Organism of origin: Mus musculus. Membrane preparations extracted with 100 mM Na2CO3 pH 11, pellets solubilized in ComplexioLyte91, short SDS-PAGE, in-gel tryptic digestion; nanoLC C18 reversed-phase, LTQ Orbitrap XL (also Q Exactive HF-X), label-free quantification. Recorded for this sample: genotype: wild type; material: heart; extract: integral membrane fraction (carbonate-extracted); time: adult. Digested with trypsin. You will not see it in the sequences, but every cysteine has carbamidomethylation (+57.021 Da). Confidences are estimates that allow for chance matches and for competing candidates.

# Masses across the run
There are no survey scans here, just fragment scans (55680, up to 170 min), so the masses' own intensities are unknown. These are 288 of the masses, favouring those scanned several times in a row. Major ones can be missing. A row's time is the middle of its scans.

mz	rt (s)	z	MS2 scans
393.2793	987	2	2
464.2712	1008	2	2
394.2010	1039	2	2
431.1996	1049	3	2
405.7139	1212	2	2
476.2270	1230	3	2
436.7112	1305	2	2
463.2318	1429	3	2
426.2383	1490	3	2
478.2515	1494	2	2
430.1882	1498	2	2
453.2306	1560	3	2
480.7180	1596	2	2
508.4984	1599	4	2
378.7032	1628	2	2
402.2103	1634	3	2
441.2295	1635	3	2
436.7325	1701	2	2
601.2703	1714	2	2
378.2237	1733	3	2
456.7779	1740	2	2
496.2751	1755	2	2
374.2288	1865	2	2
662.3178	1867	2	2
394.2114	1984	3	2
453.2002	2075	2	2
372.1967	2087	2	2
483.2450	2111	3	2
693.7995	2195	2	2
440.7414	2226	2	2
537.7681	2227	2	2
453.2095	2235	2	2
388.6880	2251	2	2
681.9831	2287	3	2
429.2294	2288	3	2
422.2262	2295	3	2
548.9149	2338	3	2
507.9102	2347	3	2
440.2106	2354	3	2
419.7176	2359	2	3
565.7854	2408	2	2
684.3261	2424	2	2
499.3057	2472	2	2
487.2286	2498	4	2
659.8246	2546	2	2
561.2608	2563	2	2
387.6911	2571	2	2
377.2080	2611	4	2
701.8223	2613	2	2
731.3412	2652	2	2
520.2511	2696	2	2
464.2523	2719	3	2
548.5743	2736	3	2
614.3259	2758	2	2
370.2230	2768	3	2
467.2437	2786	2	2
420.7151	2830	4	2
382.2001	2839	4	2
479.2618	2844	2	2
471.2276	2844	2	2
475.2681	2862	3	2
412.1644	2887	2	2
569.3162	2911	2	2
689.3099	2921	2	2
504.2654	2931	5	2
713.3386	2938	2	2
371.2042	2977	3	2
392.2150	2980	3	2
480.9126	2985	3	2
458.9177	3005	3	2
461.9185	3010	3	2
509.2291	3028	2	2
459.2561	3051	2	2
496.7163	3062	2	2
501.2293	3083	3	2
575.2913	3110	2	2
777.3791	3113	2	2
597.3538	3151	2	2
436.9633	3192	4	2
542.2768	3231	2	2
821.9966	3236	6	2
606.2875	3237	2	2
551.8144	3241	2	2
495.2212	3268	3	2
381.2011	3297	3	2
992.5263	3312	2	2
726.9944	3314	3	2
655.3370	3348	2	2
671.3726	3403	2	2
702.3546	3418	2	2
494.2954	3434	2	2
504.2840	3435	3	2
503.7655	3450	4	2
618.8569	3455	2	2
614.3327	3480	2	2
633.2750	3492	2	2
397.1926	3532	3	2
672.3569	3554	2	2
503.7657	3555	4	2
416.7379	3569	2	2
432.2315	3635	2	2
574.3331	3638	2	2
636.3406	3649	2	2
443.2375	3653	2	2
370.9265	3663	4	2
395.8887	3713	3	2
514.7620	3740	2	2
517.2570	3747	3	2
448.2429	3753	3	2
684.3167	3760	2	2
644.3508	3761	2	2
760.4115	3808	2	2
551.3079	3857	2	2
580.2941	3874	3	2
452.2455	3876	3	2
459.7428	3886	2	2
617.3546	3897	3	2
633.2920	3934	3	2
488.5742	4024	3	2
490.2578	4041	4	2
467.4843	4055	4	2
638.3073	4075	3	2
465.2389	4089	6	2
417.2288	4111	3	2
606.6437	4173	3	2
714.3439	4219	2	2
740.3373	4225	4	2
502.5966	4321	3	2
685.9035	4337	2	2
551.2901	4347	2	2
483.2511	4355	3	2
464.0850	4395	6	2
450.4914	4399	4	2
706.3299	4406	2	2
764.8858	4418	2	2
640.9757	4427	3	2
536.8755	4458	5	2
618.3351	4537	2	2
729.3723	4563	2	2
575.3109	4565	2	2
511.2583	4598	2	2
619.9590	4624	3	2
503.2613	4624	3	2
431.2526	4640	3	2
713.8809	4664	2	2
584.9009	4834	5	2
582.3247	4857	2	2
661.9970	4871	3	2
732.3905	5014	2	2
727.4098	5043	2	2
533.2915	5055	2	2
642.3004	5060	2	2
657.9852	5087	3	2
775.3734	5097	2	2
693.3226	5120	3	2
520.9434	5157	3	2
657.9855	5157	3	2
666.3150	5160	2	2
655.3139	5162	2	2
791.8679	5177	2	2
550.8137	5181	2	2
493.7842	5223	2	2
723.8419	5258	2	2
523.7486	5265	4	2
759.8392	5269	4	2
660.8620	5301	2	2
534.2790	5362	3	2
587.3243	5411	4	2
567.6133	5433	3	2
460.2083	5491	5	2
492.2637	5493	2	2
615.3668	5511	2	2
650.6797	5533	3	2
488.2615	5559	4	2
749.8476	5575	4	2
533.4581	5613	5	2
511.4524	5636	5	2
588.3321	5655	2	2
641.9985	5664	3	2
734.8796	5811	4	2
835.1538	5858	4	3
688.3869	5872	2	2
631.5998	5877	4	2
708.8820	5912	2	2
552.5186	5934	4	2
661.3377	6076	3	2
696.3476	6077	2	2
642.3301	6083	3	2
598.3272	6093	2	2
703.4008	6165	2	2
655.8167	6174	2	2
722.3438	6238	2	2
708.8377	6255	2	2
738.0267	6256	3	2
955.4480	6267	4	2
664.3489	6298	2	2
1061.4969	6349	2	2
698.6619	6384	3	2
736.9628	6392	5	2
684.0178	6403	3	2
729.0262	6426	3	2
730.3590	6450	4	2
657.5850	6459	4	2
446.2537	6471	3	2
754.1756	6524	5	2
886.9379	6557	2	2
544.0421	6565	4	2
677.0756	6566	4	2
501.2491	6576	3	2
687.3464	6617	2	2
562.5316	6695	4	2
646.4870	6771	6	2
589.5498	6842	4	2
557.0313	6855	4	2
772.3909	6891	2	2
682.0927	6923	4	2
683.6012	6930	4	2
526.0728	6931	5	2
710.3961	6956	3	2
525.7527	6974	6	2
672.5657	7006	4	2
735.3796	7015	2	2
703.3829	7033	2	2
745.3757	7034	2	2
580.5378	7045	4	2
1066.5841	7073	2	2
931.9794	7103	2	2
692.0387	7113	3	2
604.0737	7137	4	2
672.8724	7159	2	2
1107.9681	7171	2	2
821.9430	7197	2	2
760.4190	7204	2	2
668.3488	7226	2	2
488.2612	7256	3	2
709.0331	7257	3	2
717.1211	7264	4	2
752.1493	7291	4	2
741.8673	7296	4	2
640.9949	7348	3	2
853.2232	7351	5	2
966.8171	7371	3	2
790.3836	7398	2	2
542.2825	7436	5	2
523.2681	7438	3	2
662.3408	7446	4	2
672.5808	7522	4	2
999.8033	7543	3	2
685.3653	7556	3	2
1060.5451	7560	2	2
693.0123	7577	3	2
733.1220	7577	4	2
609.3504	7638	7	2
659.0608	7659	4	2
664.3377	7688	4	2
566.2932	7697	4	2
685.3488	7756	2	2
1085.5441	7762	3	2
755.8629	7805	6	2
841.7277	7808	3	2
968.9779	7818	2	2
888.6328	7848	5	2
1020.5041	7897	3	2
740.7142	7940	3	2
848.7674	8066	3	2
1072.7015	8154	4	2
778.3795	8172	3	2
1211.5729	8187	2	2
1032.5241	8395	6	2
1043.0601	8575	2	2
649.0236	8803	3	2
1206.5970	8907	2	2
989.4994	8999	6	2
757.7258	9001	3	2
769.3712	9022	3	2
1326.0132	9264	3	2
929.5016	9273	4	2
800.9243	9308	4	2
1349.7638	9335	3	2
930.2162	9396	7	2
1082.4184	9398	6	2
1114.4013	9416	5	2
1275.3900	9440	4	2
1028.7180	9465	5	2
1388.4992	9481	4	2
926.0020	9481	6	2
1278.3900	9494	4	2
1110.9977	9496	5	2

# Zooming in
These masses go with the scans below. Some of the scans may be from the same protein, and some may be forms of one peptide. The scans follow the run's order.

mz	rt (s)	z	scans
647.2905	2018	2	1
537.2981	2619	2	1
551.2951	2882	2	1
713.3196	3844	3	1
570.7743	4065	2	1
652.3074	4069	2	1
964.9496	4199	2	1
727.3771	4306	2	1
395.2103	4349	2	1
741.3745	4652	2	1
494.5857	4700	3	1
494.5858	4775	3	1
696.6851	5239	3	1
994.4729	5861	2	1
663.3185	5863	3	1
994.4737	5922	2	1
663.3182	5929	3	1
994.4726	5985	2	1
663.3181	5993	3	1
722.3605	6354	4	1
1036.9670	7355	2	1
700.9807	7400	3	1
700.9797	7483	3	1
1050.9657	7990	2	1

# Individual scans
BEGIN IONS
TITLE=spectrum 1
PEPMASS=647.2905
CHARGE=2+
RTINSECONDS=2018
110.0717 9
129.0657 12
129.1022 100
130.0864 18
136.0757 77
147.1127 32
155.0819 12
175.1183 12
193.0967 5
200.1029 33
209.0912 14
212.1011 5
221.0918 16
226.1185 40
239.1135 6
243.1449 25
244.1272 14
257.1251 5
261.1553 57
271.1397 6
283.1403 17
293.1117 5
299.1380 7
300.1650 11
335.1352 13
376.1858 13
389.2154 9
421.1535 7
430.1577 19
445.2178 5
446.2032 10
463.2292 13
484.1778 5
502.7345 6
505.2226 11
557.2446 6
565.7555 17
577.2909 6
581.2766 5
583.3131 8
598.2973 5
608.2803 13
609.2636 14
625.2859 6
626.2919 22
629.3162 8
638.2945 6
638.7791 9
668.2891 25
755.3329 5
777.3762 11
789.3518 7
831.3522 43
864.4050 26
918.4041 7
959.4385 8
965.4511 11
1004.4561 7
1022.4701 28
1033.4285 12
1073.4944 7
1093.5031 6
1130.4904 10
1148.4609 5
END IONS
Possible peptides: {"YGNKYYEDNK": "99%"}
From: NADH dehydrogenase [ubiquinone] 1 alpha subcomplex subunit 12 (Ndufa12, Q7TMF3)
What each peak is: 129.1022 y1-H2O, 130.0864 y1-NH3, 136.0757 imm. Y, 147.1127 y1, 193.0967 a2, 221.0918 b2, 243.1449 y2-H2O, 244.1272 y2-NH3, 261.1553 y2, 293.1117 int YE, 300.1650 int GNK, 335.1352 b3, 376.1858 y3, 445.2178 b4-H2O, 446.2032 b4-NH3, 463.2292 b4, 505.2226 y4, 557.2446 y9-NH3^2+, 565.7555 y9^2+, 598.2973 a5, 608.2803 b5-H2O, 609.2636 b5-NH3, 626.2919 b5, 638.2945 precursor-H2O^2+, 638.7791 precursor-NH3^2+, 668.2891 y5, 789.3518 b6, 831.3522 y6, 918.4041 b7, 959.4385 y7, 1033.4285 b8, 1073.4944 y8, 1130.4904 y9

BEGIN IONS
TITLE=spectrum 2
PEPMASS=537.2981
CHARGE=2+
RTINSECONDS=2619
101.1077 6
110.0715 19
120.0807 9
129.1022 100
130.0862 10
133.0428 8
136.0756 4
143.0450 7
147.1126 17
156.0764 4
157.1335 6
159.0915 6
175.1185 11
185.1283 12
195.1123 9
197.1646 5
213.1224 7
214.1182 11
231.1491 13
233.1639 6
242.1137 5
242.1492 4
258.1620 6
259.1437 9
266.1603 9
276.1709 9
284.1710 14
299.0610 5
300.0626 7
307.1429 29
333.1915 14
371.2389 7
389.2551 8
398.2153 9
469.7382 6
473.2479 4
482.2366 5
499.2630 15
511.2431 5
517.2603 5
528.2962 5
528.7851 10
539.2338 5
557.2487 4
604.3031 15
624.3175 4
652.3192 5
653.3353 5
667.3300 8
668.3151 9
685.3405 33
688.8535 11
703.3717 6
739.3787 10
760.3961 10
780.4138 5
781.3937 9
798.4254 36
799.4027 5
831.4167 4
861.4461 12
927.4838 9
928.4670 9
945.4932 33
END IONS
Possible peptides: {"KFIWTNHK": "99%"}
From: NADH dehydrogenase [ubiquinone] 1 alpha subcomplex subunit 12 (Ndufa12, Q7TMF3)
What each peak is: 101.1077 a1, 110.0715 imm. H, 120.0807 imm. F, 129.1022 y1-H2O, 130.0862 y1-NH3, 147.1126 y1, 159.0915 imm. W, 258.1620 b2-H2O, 259.1437 b2-NH3, 266.1603 y2-H2O, 276.1709 b2, 284.1710 y2, 389.2551 b3, 398.2153 y3, 473.2479 y7^2+, 482.2366 y4-NH3, 499.2630 y4, 528.2962 precursor-H2O^2+, 528.7851 precursor-NH3^2+, 539.2338 int WTNH, 667.3300 y5-H2O, 668.3151 y5-NH3, 685.3405 y5, 780.4138 y6-H2O, 781.3937 y6-NH3, 798.4254 y6, 927.4838 b7, 928.4670 y7-NH3, 945.4932 y7

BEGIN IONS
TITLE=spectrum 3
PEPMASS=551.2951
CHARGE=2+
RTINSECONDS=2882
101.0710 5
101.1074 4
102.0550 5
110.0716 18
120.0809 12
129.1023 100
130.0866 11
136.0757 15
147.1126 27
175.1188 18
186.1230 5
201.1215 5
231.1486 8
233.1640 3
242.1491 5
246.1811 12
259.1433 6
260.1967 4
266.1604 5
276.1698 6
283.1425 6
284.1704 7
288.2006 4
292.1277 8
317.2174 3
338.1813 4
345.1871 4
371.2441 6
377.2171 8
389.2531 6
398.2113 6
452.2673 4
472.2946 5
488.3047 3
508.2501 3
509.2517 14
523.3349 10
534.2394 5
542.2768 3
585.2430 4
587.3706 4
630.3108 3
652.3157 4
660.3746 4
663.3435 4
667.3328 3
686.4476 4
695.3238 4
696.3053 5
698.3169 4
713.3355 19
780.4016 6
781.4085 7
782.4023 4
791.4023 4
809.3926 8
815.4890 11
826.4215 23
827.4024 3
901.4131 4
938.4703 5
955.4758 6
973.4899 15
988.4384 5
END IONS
Relative to scan 2, the neutral mass is about 27.99 Da heavier. Shared peaks include that scan's b2, b3, y1, y2 and y3. Moved by the same mass: scan 2's b7 to 955.4758, y5 to 713.3355, y6 to 826.4215, y7 to 973.4899.
Possible peptides: {"KFIWT(fo)NHK": "90%"}
From: NADH dehydrogenase [ubiquinone] 1 alpha subcomplex subunit 12 (Ndufa12, Q7TMF3)
What each peak is: 101.1074 a1, 110.0716 imm. H, 120.0809 imm. F, 129.1023 y1-H2O, 130.0866 y1-NH3, 147.1126 y1, 259.1433 b2-NH3, 266.1604 y2-H2O, 276.1698 b2, 284.1704 y2, 371.2441 b3-H2O, 389.2531 b3, 398.2113 y3, 695.3238 y5-H2O, 696.3053 y5-NH3, 713.3355 y5, 809.3926 y6-NH3, 826.4215 y6, 955.4758 b7, 973.4899 y7

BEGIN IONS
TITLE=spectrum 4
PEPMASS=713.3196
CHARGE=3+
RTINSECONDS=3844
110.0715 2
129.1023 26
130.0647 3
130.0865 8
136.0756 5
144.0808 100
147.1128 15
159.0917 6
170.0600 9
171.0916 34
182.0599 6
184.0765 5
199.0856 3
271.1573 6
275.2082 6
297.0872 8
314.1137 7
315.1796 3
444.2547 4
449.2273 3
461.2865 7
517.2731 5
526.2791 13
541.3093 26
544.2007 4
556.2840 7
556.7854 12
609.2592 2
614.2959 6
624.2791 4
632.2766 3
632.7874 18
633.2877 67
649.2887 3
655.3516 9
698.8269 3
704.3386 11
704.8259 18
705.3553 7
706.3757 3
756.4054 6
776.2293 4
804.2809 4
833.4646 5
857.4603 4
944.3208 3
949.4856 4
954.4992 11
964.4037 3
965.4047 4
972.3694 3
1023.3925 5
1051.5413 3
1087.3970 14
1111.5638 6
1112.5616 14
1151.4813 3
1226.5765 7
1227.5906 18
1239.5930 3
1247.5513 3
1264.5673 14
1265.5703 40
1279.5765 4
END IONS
Possible peptides: {"WLHCMT(fo)DDPPTTNPPTAR": "20%", "(fo)-WLHCMTDDPPTTNPPTAR": "10%", "anything else": "70%"}
The fragments leave the site open.
From: NADH dehydrogenase [ubiquinone] 1 alpha subcomplex subunit 12 (Ndufa12, Q7TMF3), if the peptide is right
What each peak is (first sequence): 110.0715 imm. H, 159.0917 imm. W, 271.1573 y5^2+, 444.2547 y4, 517.2731 y10-H2O^2+, 526.2791 y10^2+, 541.3093 y5, 544.2007 b8^2+, 632.7874 y12-NH3^2+, 655.3516 y6, 756.4054 y7, 954.4992 y9, 972.3694 b7, 1051.5413 y10, 1087.3970 b8, 1264.5673 y12-NH3

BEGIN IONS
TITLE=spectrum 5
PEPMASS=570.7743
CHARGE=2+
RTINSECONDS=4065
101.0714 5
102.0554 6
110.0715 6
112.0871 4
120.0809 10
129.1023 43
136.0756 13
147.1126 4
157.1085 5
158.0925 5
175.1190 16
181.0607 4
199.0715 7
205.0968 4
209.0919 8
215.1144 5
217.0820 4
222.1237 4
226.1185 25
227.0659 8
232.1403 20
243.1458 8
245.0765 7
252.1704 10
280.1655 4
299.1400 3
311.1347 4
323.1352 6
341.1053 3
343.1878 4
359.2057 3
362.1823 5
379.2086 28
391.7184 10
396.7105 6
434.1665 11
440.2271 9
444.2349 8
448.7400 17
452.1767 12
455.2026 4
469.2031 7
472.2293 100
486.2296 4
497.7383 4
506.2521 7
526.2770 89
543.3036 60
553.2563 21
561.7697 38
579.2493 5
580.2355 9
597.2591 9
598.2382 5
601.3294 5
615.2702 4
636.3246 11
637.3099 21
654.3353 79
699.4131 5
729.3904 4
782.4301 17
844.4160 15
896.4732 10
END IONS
Possible peptides: {"EDNKQFFGR": "99%"}
From: NADH dehydrogenase [ubiquinone] 1 alpha subcomplex subunit 12 (Ndufa12, Q7TMF3)
What each peak is: 101.0714 imm. Q, 102.0554 a1, 112.0871 imm. R-NH3, 120.0809 imm. F, 157.1085 y1-H2O, 158.0925 y1-NH3, 175.1190 y1, 205.0968 int FG, 215.1144 y2-NH3, 217.0820 a2, 227.0659 b2-H2O, 232.1403 y2, 243.1458 int NK, 245.0765 b2, 341.1053 b3-H2O, 362.1823 y3-NH3, 379.2086 y3, 391.7184 y6^2+, 440.2271 y7-NH3^2+, 448.7400 y7^2+, 469.2031 b4-H2O, 486.2296 int DNKQ, 497.7383 y8-NH3^2+, 506.2521 y8^2+, 526.2770 y4, 561.7697 precursor-H2O^2+, 597.2591 b5-H2O, 615.2702 b5, 637.3099 y5-NH3, 654.3353 y5, 782.4301 y6, 896.4732 y7

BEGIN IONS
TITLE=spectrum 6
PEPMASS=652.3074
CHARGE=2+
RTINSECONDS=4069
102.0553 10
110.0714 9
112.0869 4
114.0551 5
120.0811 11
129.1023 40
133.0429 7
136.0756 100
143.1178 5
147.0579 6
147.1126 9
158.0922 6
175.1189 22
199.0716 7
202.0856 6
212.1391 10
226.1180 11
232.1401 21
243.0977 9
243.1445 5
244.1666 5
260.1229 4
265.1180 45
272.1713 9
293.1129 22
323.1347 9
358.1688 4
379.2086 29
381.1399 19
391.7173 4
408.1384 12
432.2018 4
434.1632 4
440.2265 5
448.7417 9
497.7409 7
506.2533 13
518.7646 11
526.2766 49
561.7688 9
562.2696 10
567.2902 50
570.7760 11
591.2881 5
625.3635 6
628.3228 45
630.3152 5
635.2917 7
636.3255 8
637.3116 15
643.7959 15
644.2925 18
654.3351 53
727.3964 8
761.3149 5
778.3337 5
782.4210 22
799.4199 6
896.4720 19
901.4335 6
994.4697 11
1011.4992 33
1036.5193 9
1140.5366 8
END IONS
Compared with scan 5, the neutral mass is about 163.07 Da heavier. Recurring here: that scan's y2, y3, y4, y5, y6^2+, y7, y7^2+ and y8^2+. Shifted by that mass: scan 5's b2 to 408.1384 (b3 here), b5 to 778.3337 (b6 here).
Possible peptides: {"YEDNKQFFGR": "99%"}
From: NADH dehydrogenase [ubiquinone] 1 alpha subcomplex subunit 12 (Ndufa12, Q7TMF3)
What each peak is: 102.0553 imm. E, 112.0869 imm. R-NH3, 120.0811 imm. F, 136.0756 imm. Y, 158.0922 y1-NH3, 175.1189 y1, 232.1401 y2, 243.1445 int NK, 265.1180 a2, 293.1129 b2, 358.1688 int DNK, 379.2086 y3, 391.7173 y6^2+, 408.1384 b3, 440.2265 y7-NH3^2+, 448.7417 y7^2+, 497.7409 y8-NH3^2+, 506.2533 y8^2+, 526.2766 y4, 561.7688 y9-H2O^2+, 562.2696 y9-H2O^2+ 13C, 570.7760 y9^2+, 637.3116 y5-NH3, 643.7959 precursor-NH3^2+, 644.2925 precursor-NH3^2+ 13C, 654.3351 y5, 761.3149 b6-NH3, 778.3337 b6, 896.4720 y7, 994.4697 y8-NH3, 1011.4992 y8, 1140.5366 y9

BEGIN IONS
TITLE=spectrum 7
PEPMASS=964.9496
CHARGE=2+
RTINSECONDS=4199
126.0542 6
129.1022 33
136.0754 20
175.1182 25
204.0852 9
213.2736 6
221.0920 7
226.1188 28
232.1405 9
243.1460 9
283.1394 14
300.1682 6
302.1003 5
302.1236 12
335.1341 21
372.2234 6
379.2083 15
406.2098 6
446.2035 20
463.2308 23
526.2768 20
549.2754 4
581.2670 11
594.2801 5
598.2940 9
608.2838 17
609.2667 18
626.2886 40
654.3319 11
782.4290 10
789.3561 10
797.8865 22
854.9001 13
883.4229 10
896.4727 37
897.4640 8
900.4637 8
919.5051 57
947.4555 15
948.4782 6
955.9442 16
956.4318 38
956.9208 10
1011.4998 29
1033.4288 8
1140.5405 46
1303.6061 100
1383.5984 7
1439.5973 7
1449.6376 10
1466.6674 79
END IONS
Against scan 6, this peptide measures about 625.28 Da heavier. Recurring here: that scan's y1, y2, y3, y4, y5, y7, y8 and y9. Moved by the same mass, divided by the ion's charge: scan 6's b3 to 1033.4288 (b8 here), y9^2+ to 883.4229 (y14^2+ here).
Possible peptides: {"YGNKYYEDNKQFFGR": "99%"}
From: NADH dehydrogenase [ubiquinone] 1 alpha subcomplex subunit 12 (Ndufa12, Q7TMF3)
What each peak is: 136.0754 imm. Y, 175.1182 y1, 221.0920 b2, 232.1405 y2, 243.1460 int NK, 300.1682 int GNK, 335.1341 b3, 379.2083 y3, 406.2098 int NKY, 446.2035 b4-NH3, 463.2308 b4, 526.2768 y4, 598.2940 a5, 608.2838 b5-H2O, 609.2667 b5-NH3, 626.2886 b5, 654.3319 y5, 782.4290 y6, 789.3561 b6, 797.8865 y12^2+, 854.9001 y13^2+, 883.4229 y14^2+, 896.4727 y7, 955.9442 precursor-H2O^2+, 956.4318 precursor-NH3^2+, 1011.4998 y8, 1033.4288 b8, 1140.5405 y9, 1303.6061 y10, 1449.6376 y11-NH3, 1466.6674 y11

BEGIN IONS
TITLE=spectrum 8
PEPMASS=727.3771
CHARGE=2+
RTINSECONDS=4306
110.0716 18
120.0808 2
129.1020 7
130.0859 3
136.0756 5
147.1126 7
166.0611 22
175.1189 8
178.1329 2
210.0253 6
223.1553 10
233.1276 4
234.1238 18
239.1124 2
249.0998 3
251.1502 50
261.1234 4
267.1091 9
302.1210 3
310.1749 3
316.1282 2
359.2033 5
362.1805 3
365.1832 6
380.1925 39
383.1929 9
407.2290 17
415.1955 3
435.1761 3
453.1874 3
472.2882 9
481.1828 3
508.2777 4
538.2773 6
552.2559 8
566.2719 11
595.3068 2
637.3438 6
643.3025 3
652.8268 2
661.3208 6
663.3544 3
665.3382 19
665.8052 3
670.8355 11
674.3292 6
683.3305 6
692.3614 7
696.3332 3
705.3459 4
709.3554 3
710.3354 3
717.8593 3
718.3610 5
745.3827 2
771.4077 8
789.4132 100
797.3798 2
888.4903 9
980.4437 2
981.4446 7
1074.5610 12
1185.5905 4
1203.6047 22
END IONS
Possible peptides: {"IHEWVPPSTPYK": "99%"}
From: NADH dehydrogenase [ubiquinone] 1 alpha subcomplex subunit 12 (Ndufa12, Q7TMF3)
What each peak is: 110.0716 imm. H, 129.1020 y1-H2O, 130.0859 y1-NH3, 136.0756 imm. Y, 147.1126 y1, 223.1553 a2, 233.1276 int PY-CO, 239.1124 int HE-CO, 249.0998 int HE-H2O, 251.1502 b2, 261.1234 int PY, 267.1091 int HE, 310.1749 y2, 316.1282 int EW, 362.1805 b3-H2O, 380.1925 b3, 383.1929 int PPST, 407.2290 y3, 415.1955 int EWV, 435.1761 int HEW-H2O, 453.1874 int HEW, 508.2777 y4, 538.2773 a4, 552.2559 int HEWV, 566.2719 b4, 595.3068 y5, 637.3438 a5, 665.3382 b5, 670.8355 y11^2+, 692.3614 y6, 771.4077 y7-H2O, 789.4132 y7, 888.4903 y8, 1074.5610 y9, 1185.5905 y10-H2O, 1203.6047 y10

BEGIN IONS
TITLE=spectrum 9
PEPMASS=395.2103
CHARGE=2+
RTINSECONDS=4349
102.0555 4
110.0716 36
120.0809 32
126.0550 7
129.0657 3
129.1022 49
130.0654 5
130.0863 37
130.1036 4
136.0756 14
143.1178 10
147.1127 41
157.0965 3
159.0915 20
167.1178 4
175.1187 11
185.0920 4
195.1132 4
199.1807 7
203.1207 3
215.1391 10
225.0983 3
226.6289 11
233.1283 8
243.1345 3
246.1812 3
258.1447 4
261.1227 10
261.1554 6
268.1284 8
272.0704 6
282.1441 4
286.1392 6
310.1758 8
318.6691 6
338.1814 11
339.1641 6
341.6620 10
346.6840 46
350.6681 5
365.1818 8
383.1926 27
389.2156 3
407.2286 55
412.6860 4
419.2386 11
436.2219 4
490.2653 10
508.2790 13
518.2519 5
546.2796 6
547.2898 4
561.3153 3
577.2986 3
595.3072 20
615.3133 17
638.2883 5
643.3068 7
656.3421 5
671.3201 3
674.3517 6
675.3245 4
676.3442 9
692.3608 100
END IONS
Relative to scan 8, the neutral mass is about 664.33 Da lighter. Shared peaks include scan 8's y1, y2, y3, y4, y5 and y6.
Possible peptides: {"PPSTPYK": "99%"}
From: NADH dehydrogenase [ubiquinone] 1 alpha subcomplex subunit 12 (Ndufa12, Q7TMF3)
What each peak is: 129.1022 y1-H2O, 130.0863 y1-NH3, 130.1036 y1-H2O 13C, 136.0756 imm. Y, 147.1127 y1, 157.0965 int PS-CO, 167.1178 a2, 185.0920 int PS, 195.1132 b2, 233.1283 int PY-CO, 261.1227 int PY, 268.1284 int PST-H2O, 282.1441 b3, 286.1392 int PST, 310.1758 y2, 346.6840 y6^2+, 365.1818 b4-H2O, 383.1926 b4, 389.2156 y3-H2O, 407.2286 y3, 490.2653 y4-H2O, 508.2790 y4, 577.2986 y5-H2O, 595.3072 y5, 615.3133 a6, 643.3068 b6, 674.3517 y6-H2O, 692.3608 y6

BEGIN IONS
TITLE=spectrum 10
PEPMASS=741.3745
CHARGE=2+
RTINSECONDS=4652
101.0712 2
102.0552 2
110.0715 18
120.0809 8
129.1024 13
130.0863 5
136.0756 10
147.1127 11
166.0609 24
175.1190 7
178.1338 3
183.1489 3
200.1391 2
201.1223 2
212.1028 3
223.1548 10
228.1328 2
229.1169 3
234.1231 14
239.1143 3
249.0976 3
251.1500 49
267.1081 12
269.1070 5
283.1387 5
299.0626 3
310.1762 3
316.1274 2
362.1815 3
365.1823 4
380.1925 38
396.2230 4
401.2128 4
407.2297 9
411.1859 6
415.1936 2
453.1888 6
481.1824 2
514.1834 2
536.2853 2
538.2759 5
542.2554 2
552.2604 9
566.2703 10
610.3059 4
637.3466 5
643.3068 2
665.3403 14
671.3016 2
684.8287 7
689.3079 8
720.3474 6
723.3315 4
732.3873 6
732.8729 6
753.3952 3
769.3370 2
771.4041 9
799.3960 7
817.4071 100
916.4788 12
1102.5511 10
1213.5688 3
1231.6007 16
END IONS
Against scan 8, this peptide measures about 27.99 Da heavier. Recurring here: that scan's b2, b3, b4, b5, y1, y2 and y3. Moved by the same mass: that scan's y6 to 720.3474, y7 to 817.4071, y8 to 916.4788, y9 to 1102.5511, y10 to 1231.6007.
Possible peptides: {"IHEWVPPS(fo)TPYK": "55%", "IHEWVPPST(fo)PYK": "30%"}
The fragments leave the site open.
From: NADH dehydrogenase [ubiquinone] 1 alpha subcomplex subunit 12 (Ndufa12, Q7TMF3)
What each peak is (first sequence): 102.0552 imm. E, 110.0715 imm. H, 129.1024 y1-H2O, 130.0863 y1-NH3, 136.0756 imm. Y, 147.1127 y1, 223.1548 a2, 239.1143 int HE-CO, 249.0976 int HE-H2O, 251.1500 b2, 267.1081 int HE, 310.1762 y2, 316.1274 int EW, 362.1815 b3-H2O, 380.1925 b3, 407.2297 y3, 411.1859 int PPS(fo)T, 453.1888 int HEW, 538.2759 a4, 566.2703 b4, 637.3466 a5, 665.3403 b5, 671.3016 int PPS(fo)TPY, 684.8287 y11^2+, 720.3474 y6, 799.3960 y7-H2O, 817.4071 y7, 916.4788 y8, 1102.5511 y9, 1231.6007 y10

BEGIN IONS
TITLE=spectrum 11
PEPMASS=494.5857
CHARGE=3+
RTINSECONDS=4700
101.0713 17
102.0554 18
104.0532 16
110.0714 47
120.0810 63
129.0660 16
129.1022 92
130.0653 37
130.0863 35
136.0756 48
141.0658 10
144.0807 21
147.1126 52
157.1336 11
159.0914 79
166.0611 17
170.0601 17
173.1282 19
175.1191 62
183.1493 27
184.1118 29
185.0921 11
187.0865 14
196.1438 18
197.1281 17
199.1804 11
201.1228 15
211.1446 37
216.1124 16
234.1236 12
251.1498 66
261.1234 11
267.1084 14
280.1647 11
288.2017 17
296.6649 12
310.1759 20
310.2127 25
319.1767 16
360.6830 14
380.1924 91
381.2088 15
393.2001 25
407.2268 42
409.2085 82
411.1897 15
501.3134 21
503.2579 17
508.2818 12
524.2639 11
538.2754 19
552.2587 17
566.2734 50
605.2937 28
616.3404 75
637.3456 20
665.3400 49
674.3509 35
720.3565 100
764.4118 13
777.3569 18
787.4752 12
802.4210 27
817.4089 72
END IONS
Relative to scan 8, the neutral mass is about 28.00 Da heavier. The peaks in common include scan 8's b2, b3, b4, b5, y1, y2, y3 and y4. Shifted by that mass: that scan's y6 to 720.3565, y7 to 817.4089.
Possible peptides: {"IHEWVPPS(fo)TPYK": "75%", "IHEWVPPST(fo)PYK": "10%"}
The fragments leave the site open.
From: NADH dehydrogenase [ubiquinone] 1 alpha subcomplex subunit 12 (Ndufa12, Q7TMF3)
What each peak is (first sequence): 102.0554 imm. E, 110.0714 imm. H, 129.1022 y1-H2O, 130.0863 y1-NH3, 136.0756 imm. Y, 147.1126 y1, 159.0914 imm. W, 197.1281 int VP, 251.1498 b2, 261.1234 int PY, 267.1084 int HE, 310.1759 y2, 360.6830 y6^2+, 380.1924 b3, 407.2268 y3, 409.2085 y7^2+, 411.1897 int PPS(fo)T, 508.2818 y4, 538.2754 a4, 552.2587 int HEWV, 566.2734 b4, 605.2937 y5-H2O, 637.3456 a5, 665.3400 b5, 720.3565 y6, 817.4089 y7

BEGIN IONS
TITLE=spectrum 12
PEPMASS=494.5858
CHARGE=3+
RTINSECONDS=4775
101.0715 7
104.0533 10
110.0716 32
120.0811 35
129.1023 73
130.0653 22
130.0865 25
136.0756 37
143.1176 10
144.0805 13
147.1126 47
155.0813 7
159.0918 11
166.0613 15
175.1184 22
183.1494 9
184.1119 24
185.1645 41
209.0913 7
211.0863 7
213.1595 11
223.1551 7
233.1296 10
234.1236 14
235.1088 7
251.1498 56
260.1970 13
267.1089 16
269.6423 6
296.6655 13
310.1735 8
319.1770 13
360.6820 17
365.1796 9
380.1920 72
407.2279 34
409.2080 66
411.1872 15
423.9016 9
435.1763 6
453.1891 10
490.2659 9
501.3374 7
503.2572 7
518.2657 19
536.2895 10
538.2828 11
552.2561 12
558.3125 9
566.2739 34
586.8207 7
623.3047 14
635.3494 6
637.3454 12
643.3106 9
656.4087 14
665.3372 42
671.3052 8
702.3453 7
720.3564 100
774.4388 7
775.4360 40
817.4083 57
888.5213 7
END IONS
Relative to scan 8, this peptide measures about 28.00 Da heavier. Shared peaks include scan 8's b2, b3, b4, b5, y1, y2 and y3. Shifted by that mass: that scan's y5 to 623.3047, y6 to 720.3564, y7 to 817.4083.
Possible peptides: {"IHEWVPPS(fo)TPYK": "70%", "IHEWVPPST(fo)PYK": "15%"}
The fragments leave the site open.
From: NADH dehydrogenase [ubiquinone] 1 alpha subcomplex subunit 12 (Ndufa12, Q7TMF3)
What each peak is (first sequence): 110.0716 imm. H, 129.1023 y1-H2O, 130.0865 y1-NH3, 136.0756 imm. Y, 147.1126 y1, 159.0918 imm. W, 223.1551 a2, 251.1498 b2, 267.1089 int HE, 310.1735 y2, 360.6820 y6^2+, 380.1920 b3, 407.2279 y3, 409.2080 y7^2+, 411.1872 int PPS(fo)T, 435.1763 int HEW-H2O, 453.1891 int HEW, 490.2659 y4-H2O, 552.2561 int HEWV, 566.2739 b4, 623.3047 y5, 637.3454 a5, 665.3372 b5, 671.3052 int PPS(fo)TPY, 702.3453 y6-H2O, 720.3564 y6, 817.4083 y7

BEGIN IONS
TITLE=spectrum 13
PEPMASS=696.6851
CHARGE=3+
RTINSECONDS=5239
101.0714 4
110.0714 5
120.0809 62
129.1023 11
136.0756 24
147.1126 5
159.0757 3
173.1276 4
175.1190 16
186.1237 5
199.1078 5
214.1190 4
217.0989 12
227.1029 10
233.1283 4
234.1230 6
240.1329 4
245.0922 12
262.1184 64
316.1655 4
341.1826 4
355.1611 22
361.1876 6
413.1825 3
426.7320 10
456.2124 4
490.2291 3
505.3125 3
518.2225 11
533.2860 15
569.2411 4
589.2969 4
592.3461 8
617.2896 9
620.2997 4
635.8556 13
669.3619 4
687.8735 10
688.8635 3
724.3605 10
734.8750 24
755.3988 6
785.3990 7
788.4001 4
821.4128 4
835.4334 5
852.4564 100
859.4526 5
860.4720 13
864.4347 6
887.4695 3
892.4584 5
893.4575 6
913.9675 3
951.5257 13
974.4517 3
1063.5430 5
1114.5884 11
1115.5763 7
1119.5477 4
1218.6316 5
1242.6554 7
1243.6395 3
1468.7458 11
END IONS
Possible peptides: {"FNVSATPEQYVPYSTTRK": "99%"}
From: NADH dehydrogenase [ubiquinone] 1 alpha subcomplex subunit 12 (Ndufa12, Q7TMF3)
What each peak is: 101.0714 imm. Q, 120.0809 imm. F, 129.1023 y1-H2O, 136.0756 imm. Y, 147.1126 y1, 159.0757 int SA, 186.1237 int NV-CO, 199.1078 int TP, 214.1190 int NV, 227.1029 int PE, 234.1230 a2, 245.0922 b2-NH3, 262.1184 b2, 355.1611 int PEQ, 361.1876 b3, 426.7320 y7^2+, 456.2124 int TPEQ, 505.3125 y4, 518.2225 int PEQY, 592.3461 y5, 617.2896 int PEQYV, 620.2997 b6, 734.8750 y12^2+, 755.3988 y6, 785.3990 y13^2+, 835.4334 y7-NH3, 852.4564 y7, 864.4347 y15^2+, 913.9675 y16^2+, 951.5257 y8, 974.4517 b9, 1114.5884 y9, 1242.6554 y10, 1468.7458 y12

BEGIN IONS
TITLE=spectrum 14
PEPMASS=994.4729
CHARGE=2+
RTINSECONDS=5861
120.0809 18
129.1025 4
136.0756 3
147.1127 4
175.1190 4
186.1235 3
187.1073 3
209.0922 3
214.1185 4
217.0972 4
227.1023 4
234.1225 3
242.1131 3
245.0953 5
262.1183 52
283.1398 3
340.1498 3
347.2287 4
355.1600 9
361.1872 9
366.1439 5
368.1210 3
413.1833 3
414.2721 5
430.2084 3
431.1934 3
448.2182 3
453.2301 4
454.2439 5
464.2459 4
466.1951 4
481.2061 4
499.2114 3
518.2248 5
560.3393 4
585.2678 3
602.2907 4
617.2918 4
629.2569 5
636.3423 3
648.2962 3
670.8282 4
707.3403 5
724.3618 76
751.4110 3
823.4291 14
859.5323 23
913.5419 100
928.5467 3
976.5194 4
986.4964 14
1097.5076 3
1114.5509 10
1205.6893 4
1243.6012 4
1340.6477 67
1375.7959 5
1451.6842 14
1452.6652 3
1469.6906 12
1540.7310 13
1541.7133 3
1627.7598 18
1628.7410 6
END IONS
Possible peptides: {"FNVSAT(fo)PEQYVPYSTTR": "90%"}
From: NADH dehydrogenase [ubiquinone] 1 alpha subcomplex subunit 12 (Ndufa12, Q7TMF3)
What each peak is: 120.0809 imm. F, 136.0756 imm. Y, 175.1190 y1, 186.1235 int NV-CO, 187.1073 int VS, 209.0922 int T(fo)P-H2O, 214.1185 int NV, 227.1023 int T(fo)P, 234.1225 a2, 245.0953 b2-NH3, 262.1183 b2, 355.1600 int PEQ, 361.1872 b3, 430.2084 b4-H2O, 431.1934 b4-NH3, 448.2182 b4, 464.2459 y4, 518.2248 int PEQY, 617.2918 int PEQYV, 648.2962 b6, 670.8282 y11^2+, 707.3403 y6-NH3, 724.3618 y6, 823.4291 y7, 986.4964 y8, 1114.5509 y9, 1243.6012 y10, 1340.6477 y11, 1451.6842 y12-H2O, 1452.6652 y12-NH3, 1469.6906 y12, 1540.7310 y13, 1627.7598 y14

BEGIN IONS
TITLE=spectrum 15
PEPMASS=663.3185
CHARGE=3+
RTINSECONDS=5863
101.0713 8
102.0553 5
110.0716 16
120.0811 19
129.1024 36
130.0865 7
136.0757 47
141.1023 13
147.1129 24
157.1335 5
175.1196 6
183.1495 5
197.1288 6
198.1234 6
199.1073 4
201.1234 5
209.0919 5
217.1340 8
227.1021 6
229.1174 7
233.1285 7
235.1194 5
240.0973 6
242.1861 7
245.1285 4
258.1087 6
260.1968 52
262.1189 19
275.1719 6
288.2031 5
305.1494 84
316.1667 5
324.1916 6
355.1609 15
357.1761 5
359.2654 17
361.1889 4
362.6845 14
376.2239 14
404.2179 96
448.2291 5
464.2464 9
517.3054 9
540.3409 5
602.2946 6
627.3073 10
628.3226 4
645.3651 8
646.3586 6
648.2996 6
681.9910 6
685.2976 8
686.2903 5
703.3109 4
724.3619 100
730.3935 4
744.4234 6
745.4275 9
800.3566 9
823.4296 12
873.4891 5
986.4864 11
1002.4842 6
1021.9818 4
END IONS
The same neutral mass as scan 14, in a different charge state and at about the same time. A modification may sit on another residue here, which would move the fragments between the two sites. Shared peaks include scan 14's b2, b3, b6, y1, y4, y6, y7 and y8.
Possible peptides: {"FNVS(fo)ATPEQYVPYSTTR": "55%", "FNVSAT(fo)PEQYVPYSTTR": "30%", "anything else": "15%"}
The fragments leave the site open.
From: NADH dehydrogenase [ubiquinone] 1 alpha subcomplex subunit 12 (Ndufa12, Q7TMF3)
What each peak is (first sequence): 101.0713 imm. Q, 102.0553 imm. E, 120.0811 imm. F, 136.0757 imm. Y, 175.1196 y1, 262.1189 b2, 305.1494 y5-H2O^2+, 355.1609 int PEQ, 361.1889 b3, 362.6845 y6^2+, 464.2464 y4, 627.3073 y5, 648.2996 b6, 724.3619 y6, 823.4296 y7, 986.4864 y8

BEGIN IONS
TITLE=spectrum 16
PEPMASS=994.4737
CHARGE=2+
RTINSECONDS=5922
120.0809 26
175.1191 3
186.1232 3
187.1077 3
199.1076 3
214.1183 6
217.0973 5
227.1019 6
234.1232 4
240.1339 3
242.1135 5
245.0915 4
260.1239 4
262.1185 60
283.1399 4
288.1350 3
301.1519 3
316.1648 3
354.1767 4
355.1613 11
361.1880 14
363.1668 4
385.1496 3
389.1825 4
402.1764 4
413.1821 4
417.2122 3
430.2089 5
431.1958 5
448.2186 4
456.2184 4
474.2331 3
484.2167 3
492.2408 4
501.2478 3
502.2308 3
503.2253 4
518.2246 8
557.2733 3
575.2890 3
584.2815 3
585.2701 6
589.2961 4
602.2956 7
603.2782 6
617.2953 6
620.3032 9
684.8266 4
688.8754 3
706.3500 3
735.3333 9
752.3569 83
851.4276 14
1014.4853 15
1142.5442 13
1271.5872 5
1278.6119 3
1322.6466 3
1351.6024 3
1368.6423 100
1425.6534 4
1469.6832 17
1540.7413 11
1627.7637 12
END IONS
Possible peptides: {"FNVSATPEQYVPYS(fo)TTR": "40%", "FNVSATPEQYVPYST(fo)TR": "25%", "FNVSATPEQYVPYSTT(fo)R": "25%"}
The fragments leave the site open.
From: NADH dehydrogenase [ubiquinone] 1 alpha subcomplex subunit 12 (Ndufa12, Q7TMF3)
What each peak is (first sequence): 120.0809 imm. F, 175.1191 y1, 186.1232 int NV-CO, 187.1077 int VS, 199.1076 int TP, 214.1183 int NV, 227.1019 int PE, 234.1232 a2, 242.1135 int SAT-H2O, 245.0915 b2-NH3, 260.1239 int SAT, 262.1185 b2, 283.1399 int NVS-H2O, 301.1519 int NVS, 355.1613 int PEQ, 361.1880 b3, 430.2089 b4-H2O, 431.1958 b4-NH3, 448.2186 b4, 474.2331 y4-H2O, 492.2408 y4, 501.2478 b5-H2O, 502.2308 b5-NH3, 518.2246 int PEQY, 602.2956 b6-H2O, 603.2782 b6-NH3, 617.2953 int PEQYV, 620.3032 b6, 684.8266 y11^2+, 735.3333 y6-NH3, 752.3569 y6, 851.4276 y7, 1014.4853 y8, 1142.5442 y9, 1271.5872 y10, 1351.6024 y11-NH3, 1368.6423 y11, 1469.6832 y12, 1540.7413 y13, 1627.7637 y14

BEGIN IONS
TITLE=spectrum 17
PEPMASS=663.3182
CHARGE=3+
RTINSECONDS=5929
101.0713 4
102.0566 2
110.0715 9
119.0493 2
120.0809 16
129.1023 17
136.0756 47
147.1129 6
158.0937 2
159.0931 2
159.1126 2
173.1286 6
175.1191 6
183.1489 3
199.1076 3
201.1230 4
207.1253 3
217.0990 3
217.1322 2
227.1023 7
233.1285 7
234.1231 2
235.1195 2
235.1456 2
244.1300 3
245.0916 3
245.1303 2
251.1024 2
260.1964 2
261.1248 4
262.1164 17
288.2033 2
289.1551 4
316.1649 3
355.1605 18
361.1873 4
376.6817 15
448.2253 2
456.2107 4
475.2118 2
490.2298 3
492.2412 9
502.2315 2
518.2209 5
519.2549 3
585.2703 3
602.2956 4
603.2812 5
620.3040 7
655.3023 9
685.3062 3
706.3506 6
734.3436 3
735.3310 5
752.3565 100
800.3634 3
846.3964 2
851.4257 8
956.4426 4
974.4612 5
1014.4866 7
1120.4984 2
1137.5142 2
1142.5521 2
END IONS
Possible peptides: {"FNVSATPEQYVPYS(fo)TTR": "40%", "FNVSATPEQYVPYST(fo)TR": "25%", "FNVSATPEQYVPYSTT(fo)R": "25%"}
The fragments leave the site open.
From: NADH dehydrogenase [ubiquinone] 1 alpha subcomplex subunit 12 (Ndufa12, Q7TMF3)
What each peak is (first sequence): 101.0713 imm. Q, 120.0809 imm. F, 136.0756 imm. Y, 158.0937 y1-NH3, 175.1191 y1, 199.1076 int TP, 227.1023 int PE, 233.1285 int PY-CO, 234.1231 a2, 245.0916 b2-NH3, 261.1248 int PY, 262.1164 b2, 355.1605 int PEQ, 361.1873 b3, 376.6817 y6^2+, 448.2253 b4, 456.2107 int TPEQ, 475.2118 y4-NH3, 492.2412 y4, 502.2315 b5-NH3, 518.2209 int PEQY, 519.2549 b5, 602.2956 b6-H2O, 603.2812 b6-NH3, 620.3040 b6, 655.3023 y5, 734.3436 y6-H2O, 735.3310 y6-NH3, 752.3565 y6, 846.3964 b8, 851.4257 y7, 956.4426 b9-H2O, 974.4612 b9, 1014.4866 y8, 1120.4984 b10-NH3, 1137.5142 b10, 1142.5521 y9

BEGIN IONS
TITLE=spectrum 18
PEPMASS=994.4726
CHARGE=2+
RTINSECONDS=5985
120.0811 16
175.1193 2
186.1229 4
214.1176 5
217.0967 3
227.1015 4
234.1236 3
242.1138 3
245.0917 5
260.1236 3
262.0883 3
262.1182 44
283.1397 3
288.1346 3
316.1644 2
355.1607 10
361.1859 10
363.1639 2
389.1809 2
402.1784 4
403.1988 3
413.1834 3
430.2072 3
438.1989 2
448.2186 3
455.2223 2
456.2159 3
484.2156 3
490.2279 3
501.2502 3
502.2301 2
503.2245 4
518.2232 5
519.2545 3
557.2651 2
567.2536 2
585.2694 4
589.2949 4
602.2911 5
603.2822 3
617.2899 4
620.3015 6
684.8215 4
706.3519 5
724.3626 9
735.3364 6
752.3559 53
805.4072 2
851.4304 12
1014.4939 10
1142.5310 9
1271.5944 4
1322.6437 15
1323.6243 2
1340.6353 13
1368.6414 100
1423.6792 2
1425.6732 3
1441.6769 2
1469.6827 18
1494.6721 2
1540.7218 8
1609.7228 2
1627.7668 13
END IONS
Possible peptides: {"FNVSATPEQYVPYS(fo)TTR": "40%", "FNVSATPEQYVPYST(fo)TR": "25%", "FNVSATPEQYVPYSTT(fo)R": "25%"}
The fragments leave the site open.
From: NADH dehydrogenase [ubiquinone] 1 alpha subcomplex subunit 12 (Ndufa12, Q7TMF3)
What each peak is (first sequence): 120.0811 imm. F, 175.1193 y1, 186.1229 int NV-CO, 214.1176 int NV, 227.1015 int PE, 234.1236 a2, 242.1138 int SAT-H2O, 245.0917 b2-NH3, 260.1236 int SAT, 262.1182 b2, 355.1607 int PEQ, 361.1859 b3, 430.2072 b4-H2O, 448.2186 b4, 501.2502 b5-H2O, 502.2301 b5-NH3, 518.2232 int PEQY, 519.2545 b5, 602.2911 b6-H2O, 603.2822 b6-NH3, 617.2899 int PEQYV, 620.3015 b6, 684.8215 y11^2+, 735.3364 y12^2+, 752.3559 y6, 851.4304 y7, 1014.4939 y8, 1142.5310 y9, 1271.5944 y10, 1368.6414 y11, 1469.6827 y12, 1540.7218 y13, 1609.7228 y14-H2O, 1627.7668 y14

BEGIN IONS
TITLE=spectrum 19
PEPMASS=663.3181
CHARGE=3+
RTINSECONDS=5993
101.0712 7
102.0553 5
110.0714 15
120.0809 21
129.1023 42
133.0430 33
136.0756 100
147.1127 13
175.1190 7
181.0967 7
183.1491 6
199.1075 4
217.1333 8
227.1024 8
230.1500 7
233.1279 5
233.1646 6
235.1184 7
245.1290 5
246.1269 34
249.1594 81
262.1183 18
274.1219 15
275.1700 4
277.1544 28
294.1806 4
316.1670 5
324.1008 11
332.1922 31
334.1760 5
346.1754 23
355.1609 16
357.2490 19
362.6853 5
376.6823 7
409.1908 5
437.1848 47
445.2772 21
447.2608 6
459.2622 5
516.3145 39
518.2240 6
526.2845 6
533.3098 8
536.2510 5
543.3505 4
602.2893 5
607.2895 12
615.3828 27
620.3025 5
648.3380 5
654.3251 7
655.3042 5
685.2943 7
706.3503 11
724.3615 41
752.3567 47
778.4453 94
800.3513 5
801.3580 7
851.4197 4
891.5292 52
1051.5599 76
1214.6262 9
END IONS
Possible peptides: {"FNVSATPEQYVPYS(fo)TTR": "20%", "FNVSATPEQYVPYST(fo)TR": "10%", "FNVSATPEQYVPYSTT(fo)R": "10%", "anything else": "60%"}
The fragments leave the site open.
From: NADH dehydrogenase [ubiquinone] 1 alpha subcomplex subunit 12 (Ndufa12, Q7TMF3), if the peptide is right
What each peak is (first sequence): 101.0712 imm. Q, 102.0553 imm. E, 120.0809 imm. F, 136.0756 imm. Y, 175.1190 y1, 262.1183 b2, 376.6823 y6^2+, 602.2893 b6-H2O, 620.3025 b6, 655.3042 y5, 752.3567 y6, 851.4197 y7

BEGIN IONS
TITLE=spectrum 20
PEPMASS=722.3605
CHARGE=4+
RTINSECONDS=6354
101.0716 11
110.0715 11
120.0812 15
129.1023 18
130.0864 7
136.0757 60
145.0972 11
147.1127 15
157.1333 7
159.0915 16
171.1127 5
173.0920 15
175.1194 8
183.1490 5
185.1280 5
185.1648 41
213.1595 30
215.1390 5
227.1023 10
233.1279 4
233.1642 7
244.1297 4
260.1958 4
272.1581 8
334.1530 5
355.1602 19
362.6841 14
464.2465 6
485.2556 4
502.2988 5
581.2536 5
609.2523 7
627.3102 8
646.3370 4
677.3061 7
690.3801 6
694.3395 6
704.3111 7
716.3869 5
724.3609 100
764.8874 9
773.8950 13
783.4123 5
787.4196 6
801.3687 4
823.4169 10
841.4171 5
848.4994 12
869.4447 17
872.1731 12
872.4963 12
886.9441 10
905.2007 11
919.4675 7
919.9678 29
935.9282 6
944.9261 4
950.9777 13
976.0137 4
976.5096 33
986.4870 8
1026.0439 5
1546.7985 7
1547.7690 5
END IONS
Against scan 14, the neutral mass is about 898.48 Da heavier. Recurring here: scan 14's y1, y4, y6, y7 and y8. Moved by the same mass: scan 14's b6 to 1546.7985 (b13 here).
Possible peptides: {"FIWTNHKFNVSATPEQYVPYSTTR": "90%"}
From: NADH dehydrogenase [ubiquinone] 1 alpha subcomplex subunit 12 (Ndufa12, Q7TMF3)
What each peak is: 101.0716 imm. Q, 110.0715 imm. H, 120.0812 imm. F, 136.0757 imm. Y, 145.0972 int AT-CO, 159.0915 imm. W, 173.0920 int AT, 175.1194 y1, 227.1023 int PE, 233.1642 a2, 355.1602 int PEQ, 362.6841 y6^2+, 464.2465 y4, 627.3102 y5, 724.3609 y6, 764.8874 b13-H2O^2+, 773.8950 b13^2+, 823.4169 y7, 841.4171 y15-NH3^2+, 886.9441 b15^2+, 950.9777 b16^2+, 986.4870 y8, 1546.7985 b13

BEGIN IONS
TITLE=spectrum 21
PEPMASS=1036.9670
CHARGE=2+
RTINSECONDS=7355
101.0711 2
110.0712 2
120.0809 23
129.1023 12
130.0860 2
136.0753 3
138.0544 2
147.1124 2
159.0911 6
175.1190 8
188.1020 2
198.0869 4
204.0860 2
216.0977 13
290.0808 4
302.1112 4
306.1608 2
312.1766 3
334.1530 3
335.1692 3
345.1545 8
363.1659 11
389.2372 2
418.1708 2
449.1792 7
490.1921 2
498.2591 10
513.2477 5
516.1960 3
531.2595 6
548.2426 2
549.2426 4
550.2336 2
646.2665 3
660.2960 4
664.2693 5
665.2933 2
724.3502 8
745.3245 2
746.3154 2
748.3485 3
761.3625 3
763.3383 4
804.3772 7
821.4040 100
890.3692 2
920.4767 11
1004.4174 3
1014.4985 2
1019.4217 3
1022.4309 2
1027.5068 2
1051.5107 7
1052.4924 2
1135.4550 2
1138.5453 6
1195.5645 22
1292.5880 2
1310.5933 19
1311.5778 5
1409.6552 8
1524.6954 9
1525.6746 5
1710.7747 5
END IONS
Possible peptides: {"NTFWDVDGSMVPPEWHR": "99%"}
From: NADH dehydrogenase [ubiquinone] 1 alpha subcomplex subunit 12 (Ndufa12, Q7TMF3)
What each peak is: 110.0712 imm. H, 120.0809 imm. F, 159.0911 imm. W, 175.1190 y1, 188.1020 a2, 198.0869 b2-H2O, 216.0977 b2, 302.1112 int WD, 306.1608 int FW-CO, 312.1766 y2, 334.1530 int FW, 335.1692 a3, 345.1545 b3-H2O, 363.1659 b3, 449.1792 int FWD, 498.2591 y3, 549.2426 b4, 646.2665 b5-H2O, 664.2693 b5, 724.3502 y5, 745.3245 b6-H2O, 746.3154 b6-NH3, 763.3383 b6, 804.3772 y6-NH3, 821.4040 y6, 920.4767 y7, 1004.4174 b9-H2O, 1022.4309 b9, 1051.5107 y8, 1135.4550 b10-H2O, 1138.5453 y9, 1195.5645 y10, 1292.5880 y11-H2O, 1310.5933 y11, 1409.6552 y12, 1524.6954 y13, 1710.7747 y14

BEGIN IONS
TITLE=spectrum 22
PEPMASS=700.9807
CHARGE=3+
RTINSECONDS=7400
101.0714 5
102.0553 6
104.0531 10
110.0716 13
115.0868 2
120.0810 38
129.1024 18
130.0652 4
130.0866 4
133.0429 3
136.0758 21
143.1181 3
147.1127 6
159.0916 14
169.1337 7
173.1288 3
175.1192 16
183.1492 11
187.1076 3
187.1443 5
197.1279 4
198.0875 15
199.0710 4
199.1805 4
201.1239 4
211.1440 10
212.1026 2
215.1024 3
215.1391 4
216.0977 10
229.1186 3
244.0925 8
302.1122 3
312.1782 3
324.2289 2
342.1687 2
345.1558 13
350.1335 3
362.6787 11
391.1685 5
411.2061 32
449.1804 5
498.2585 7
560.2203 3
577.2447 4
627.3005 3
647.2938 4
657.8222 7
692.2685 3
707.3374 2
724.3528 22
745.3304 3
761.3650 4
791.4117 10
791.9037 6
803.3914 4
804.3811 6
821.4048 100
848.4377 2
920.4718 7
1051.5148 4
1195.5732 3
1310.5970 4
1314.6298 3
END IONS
Possible peptides: no peptide assigned

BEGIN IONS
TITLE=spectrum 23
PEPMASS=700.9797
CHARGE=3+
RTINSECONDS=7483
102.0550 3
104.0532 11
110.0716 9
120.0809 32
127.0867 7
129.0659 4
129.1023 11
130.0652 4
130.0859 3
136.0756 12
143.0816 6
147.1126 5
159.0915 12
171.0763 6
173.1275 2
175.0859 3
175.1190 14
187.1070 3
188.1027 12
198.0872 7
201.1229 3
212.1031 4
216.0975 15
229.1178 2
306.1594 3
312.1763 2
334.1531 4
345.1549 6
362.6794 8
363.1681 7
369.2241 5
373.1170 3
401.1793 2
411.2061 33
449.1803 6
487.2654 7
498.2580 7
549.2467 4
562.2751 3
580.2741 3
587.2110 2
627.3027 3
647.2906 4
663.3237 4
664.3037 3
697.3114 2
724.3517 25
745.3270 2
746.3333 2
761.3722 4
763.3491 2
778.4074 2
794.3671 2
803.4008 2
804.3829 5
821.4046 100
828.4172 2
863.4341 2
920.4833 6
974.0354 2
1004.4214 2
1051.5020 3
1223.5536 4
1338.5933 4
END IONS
Compared with scan 21, this peptide measures about 28.00 Da heavier. Recurring here: scan 21's b6, y1, y2, y3, y5, y6, y7 and y8. Moved by the same mass: that scan's y10 to 1223.5536, y11 to 1338.5933.
Possible peptides: {"NTFWDVDGS(fo)MVPPEWHR": "85%", "anything else": "15%"}
From: NADH dehydrogenase [ubiquinone] 1 alpha subcomplex subunit 12 (Ndufa12, Q7TMF3)
What each peak is: 102.0550 imm. E, 104.0532 imm. M, 110.0716 imm. H, 120.0809 imm. F, 159.0915 imm. W, 175.1190 y1, 188.1027 a2, 198.0872 b2-H2O, 216.0975 b2, 306.1594 int FW-CO, 312.1763 y2, 334.1531 int FW, 345.1549 b3-H2O, 362.6794 y5^2+, 363.1681 b3, 401.1793 int WDV, 411.2061 y6^2+, 449.1803 int FWD, 498.2580 y3, 549.2467 b4, 627.3027 y4, 647.2906 int PPEWH, 724.3517 y5, 745.3270 b6-H2O, 763.3491 b6, 803.4008 y6-H2O, 804.3829 y6-NH3, 821.4046 y6, 920.4833 y7, 1051.5020 y8, 1223.5536 y10, 1338.5933 y11

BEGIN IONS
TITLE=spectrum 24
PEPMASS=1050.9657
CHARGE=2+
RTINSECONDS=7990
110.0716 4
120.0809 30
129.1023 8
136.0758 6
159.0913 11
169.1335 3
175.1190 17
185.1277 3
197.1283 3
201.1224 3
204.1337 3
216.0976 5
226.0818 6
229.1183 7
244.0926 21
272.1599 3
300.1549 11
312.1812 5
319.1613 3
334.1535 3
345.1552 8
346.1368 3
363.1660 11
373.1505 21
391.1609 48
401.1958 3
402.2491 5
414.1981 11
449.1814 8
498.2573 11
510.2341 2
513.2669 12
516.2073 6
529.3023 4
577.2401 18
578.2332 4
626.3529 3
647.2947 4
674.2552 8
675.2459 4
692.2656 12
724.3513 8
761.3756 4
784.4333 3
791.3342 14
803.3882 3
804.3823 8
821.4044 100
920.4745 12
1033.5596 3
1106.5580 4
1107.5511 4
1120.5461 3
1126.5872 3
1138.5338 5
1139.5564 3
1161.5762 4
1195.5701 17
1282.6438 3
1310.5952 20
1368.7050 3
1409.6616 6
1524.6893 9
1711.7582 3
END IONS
Same neutral mass as scan 23, in a different charge state, but 8 min later. A modification may sit on another residue here, which would move the fragments between the two sites. Recurring here: scan 23's y1, y2, y3, y5, y6 and y7.
Possible peptides: {"(fo)-NTFWDVDGSMVPPEWHR": "85%", "anything else": "15%"}
From: NADH dehydrogenase [ubiquinone] 1 alpha subcomplex subunit 12 (Ndufa12, Q7TMF3)
What each peak is: 110.0716 imm. H, 120.0809 imm. F, 159.0913 imm. W, 169.1335 int VP-CO, 175.1190 y1, 197.1283 int VP, 216.0976 a2, 226.0818 b2-H2O, 244.0926 b2, 312.1812 y2, 334.1535 int FW, 363.1660 a3, 373.1505 b3-H2O, 391.1609 b3, 449.1814 int FWD, 498.2573 y3, 510.2341 int PPEW, 516.2073 int WDVD, 577.2401 b4, 647.2947 int PPEWH, 674.2552 b5-H2O, 675.2459 b5-NH3, 692.2656 b5, 724.3513 y5, 791.3342 b6, 803.3882 y6-H2O, 804.3823 y6-NH3, 821.4044 y6, 920.4745 y7, 1195.5701 y10, 1310.5952 y11, 1409.6616 y12, 1524.6893 y13

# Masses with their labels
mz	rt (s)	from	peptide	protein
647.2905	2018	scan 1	YGNKYYEDNK	Ndufa12
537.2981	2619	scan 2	KFIWTNHK	Ndufa12
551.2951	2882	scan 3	KFIWT(fo)NHK	Ndufa12
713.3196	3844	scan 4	WLHCMT(fo)DDPPTTNPPTAR (only a guess)	Ndufa12, if the peptide is right
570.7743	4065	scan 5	EDNKQFFGR	Ndufa12
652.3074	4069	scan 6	YEDNKQFFGR	Ndufa12
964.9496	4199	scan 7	YGNKYYEDNKQFFGR	Ndufa12
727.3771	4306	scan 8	IHEWVPPSTPYK	Ndufa12
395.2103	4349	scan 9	PPSTPYK	Ndufa12
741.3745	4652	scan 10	IHEWVPPS(fo)TPYK (site uncertain)	Ndufa12
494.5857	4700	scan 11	IHEWVPPS(fo)TPYK (site uncertain)	Ndufa12
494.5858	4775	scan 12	IHEWVPPS(fo)TPYK (site uncertain)	Ndufa12
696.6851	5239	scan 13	FNVSATPEQYVPYSTTRK	Ndufa12
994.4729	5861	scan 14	FNVSAT(fo)PEQYVPYSTTR	Ndufa12
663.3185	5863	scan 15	FNVS(fo)ATPEQYVPYSTTR (site uncertain)	Ndufa12
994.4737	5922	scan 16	FNVSATPEQYVPYS(fo)TTR (site uncertain)	Ndufa12
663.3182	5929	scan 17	FNVSATPEQYVPYS(fo)TTR (site uncertain)	Ndufa12
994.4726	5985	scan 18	FNVSATPEQYVPYS(fo)TTR (site uncertain)	Ndufa12
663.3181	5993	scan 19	FNVSATPEQYVPYS(fo)TTR (only a guess)	Ndufa12, if the peptide is right
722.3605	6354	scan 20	FIWTNHKFNVSATPEQYVPYSTTR	Ndufa12
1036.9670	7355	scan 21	NTFWDVDGSMVPPEWHR	Ndufa12
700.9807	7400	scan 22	not assigned	-
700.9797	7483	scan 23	NTFWDVDGS(fo)MVPPEWHR	Ndufa12
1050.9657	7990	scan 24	(fo)-NTFWDVDGSMVPPEWHR	Ndufa12

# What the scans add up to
- Scans 1, 2, 3, 5, 6, 7, 8, 9, 10, 11, 12, 13, 14, 15, 16, 17, 18, 20, 21, 23 and 24: 11 peptides of NADH dehydrogenase [ubiquinone] 1 alpha subcomplex subunit 12 (Ndufa12, Q7TMF3). These scans cover residues 44-58, 72-88, 107-132 and 134-145 of its 145 residues. Scans 4 and 19 may belong here too.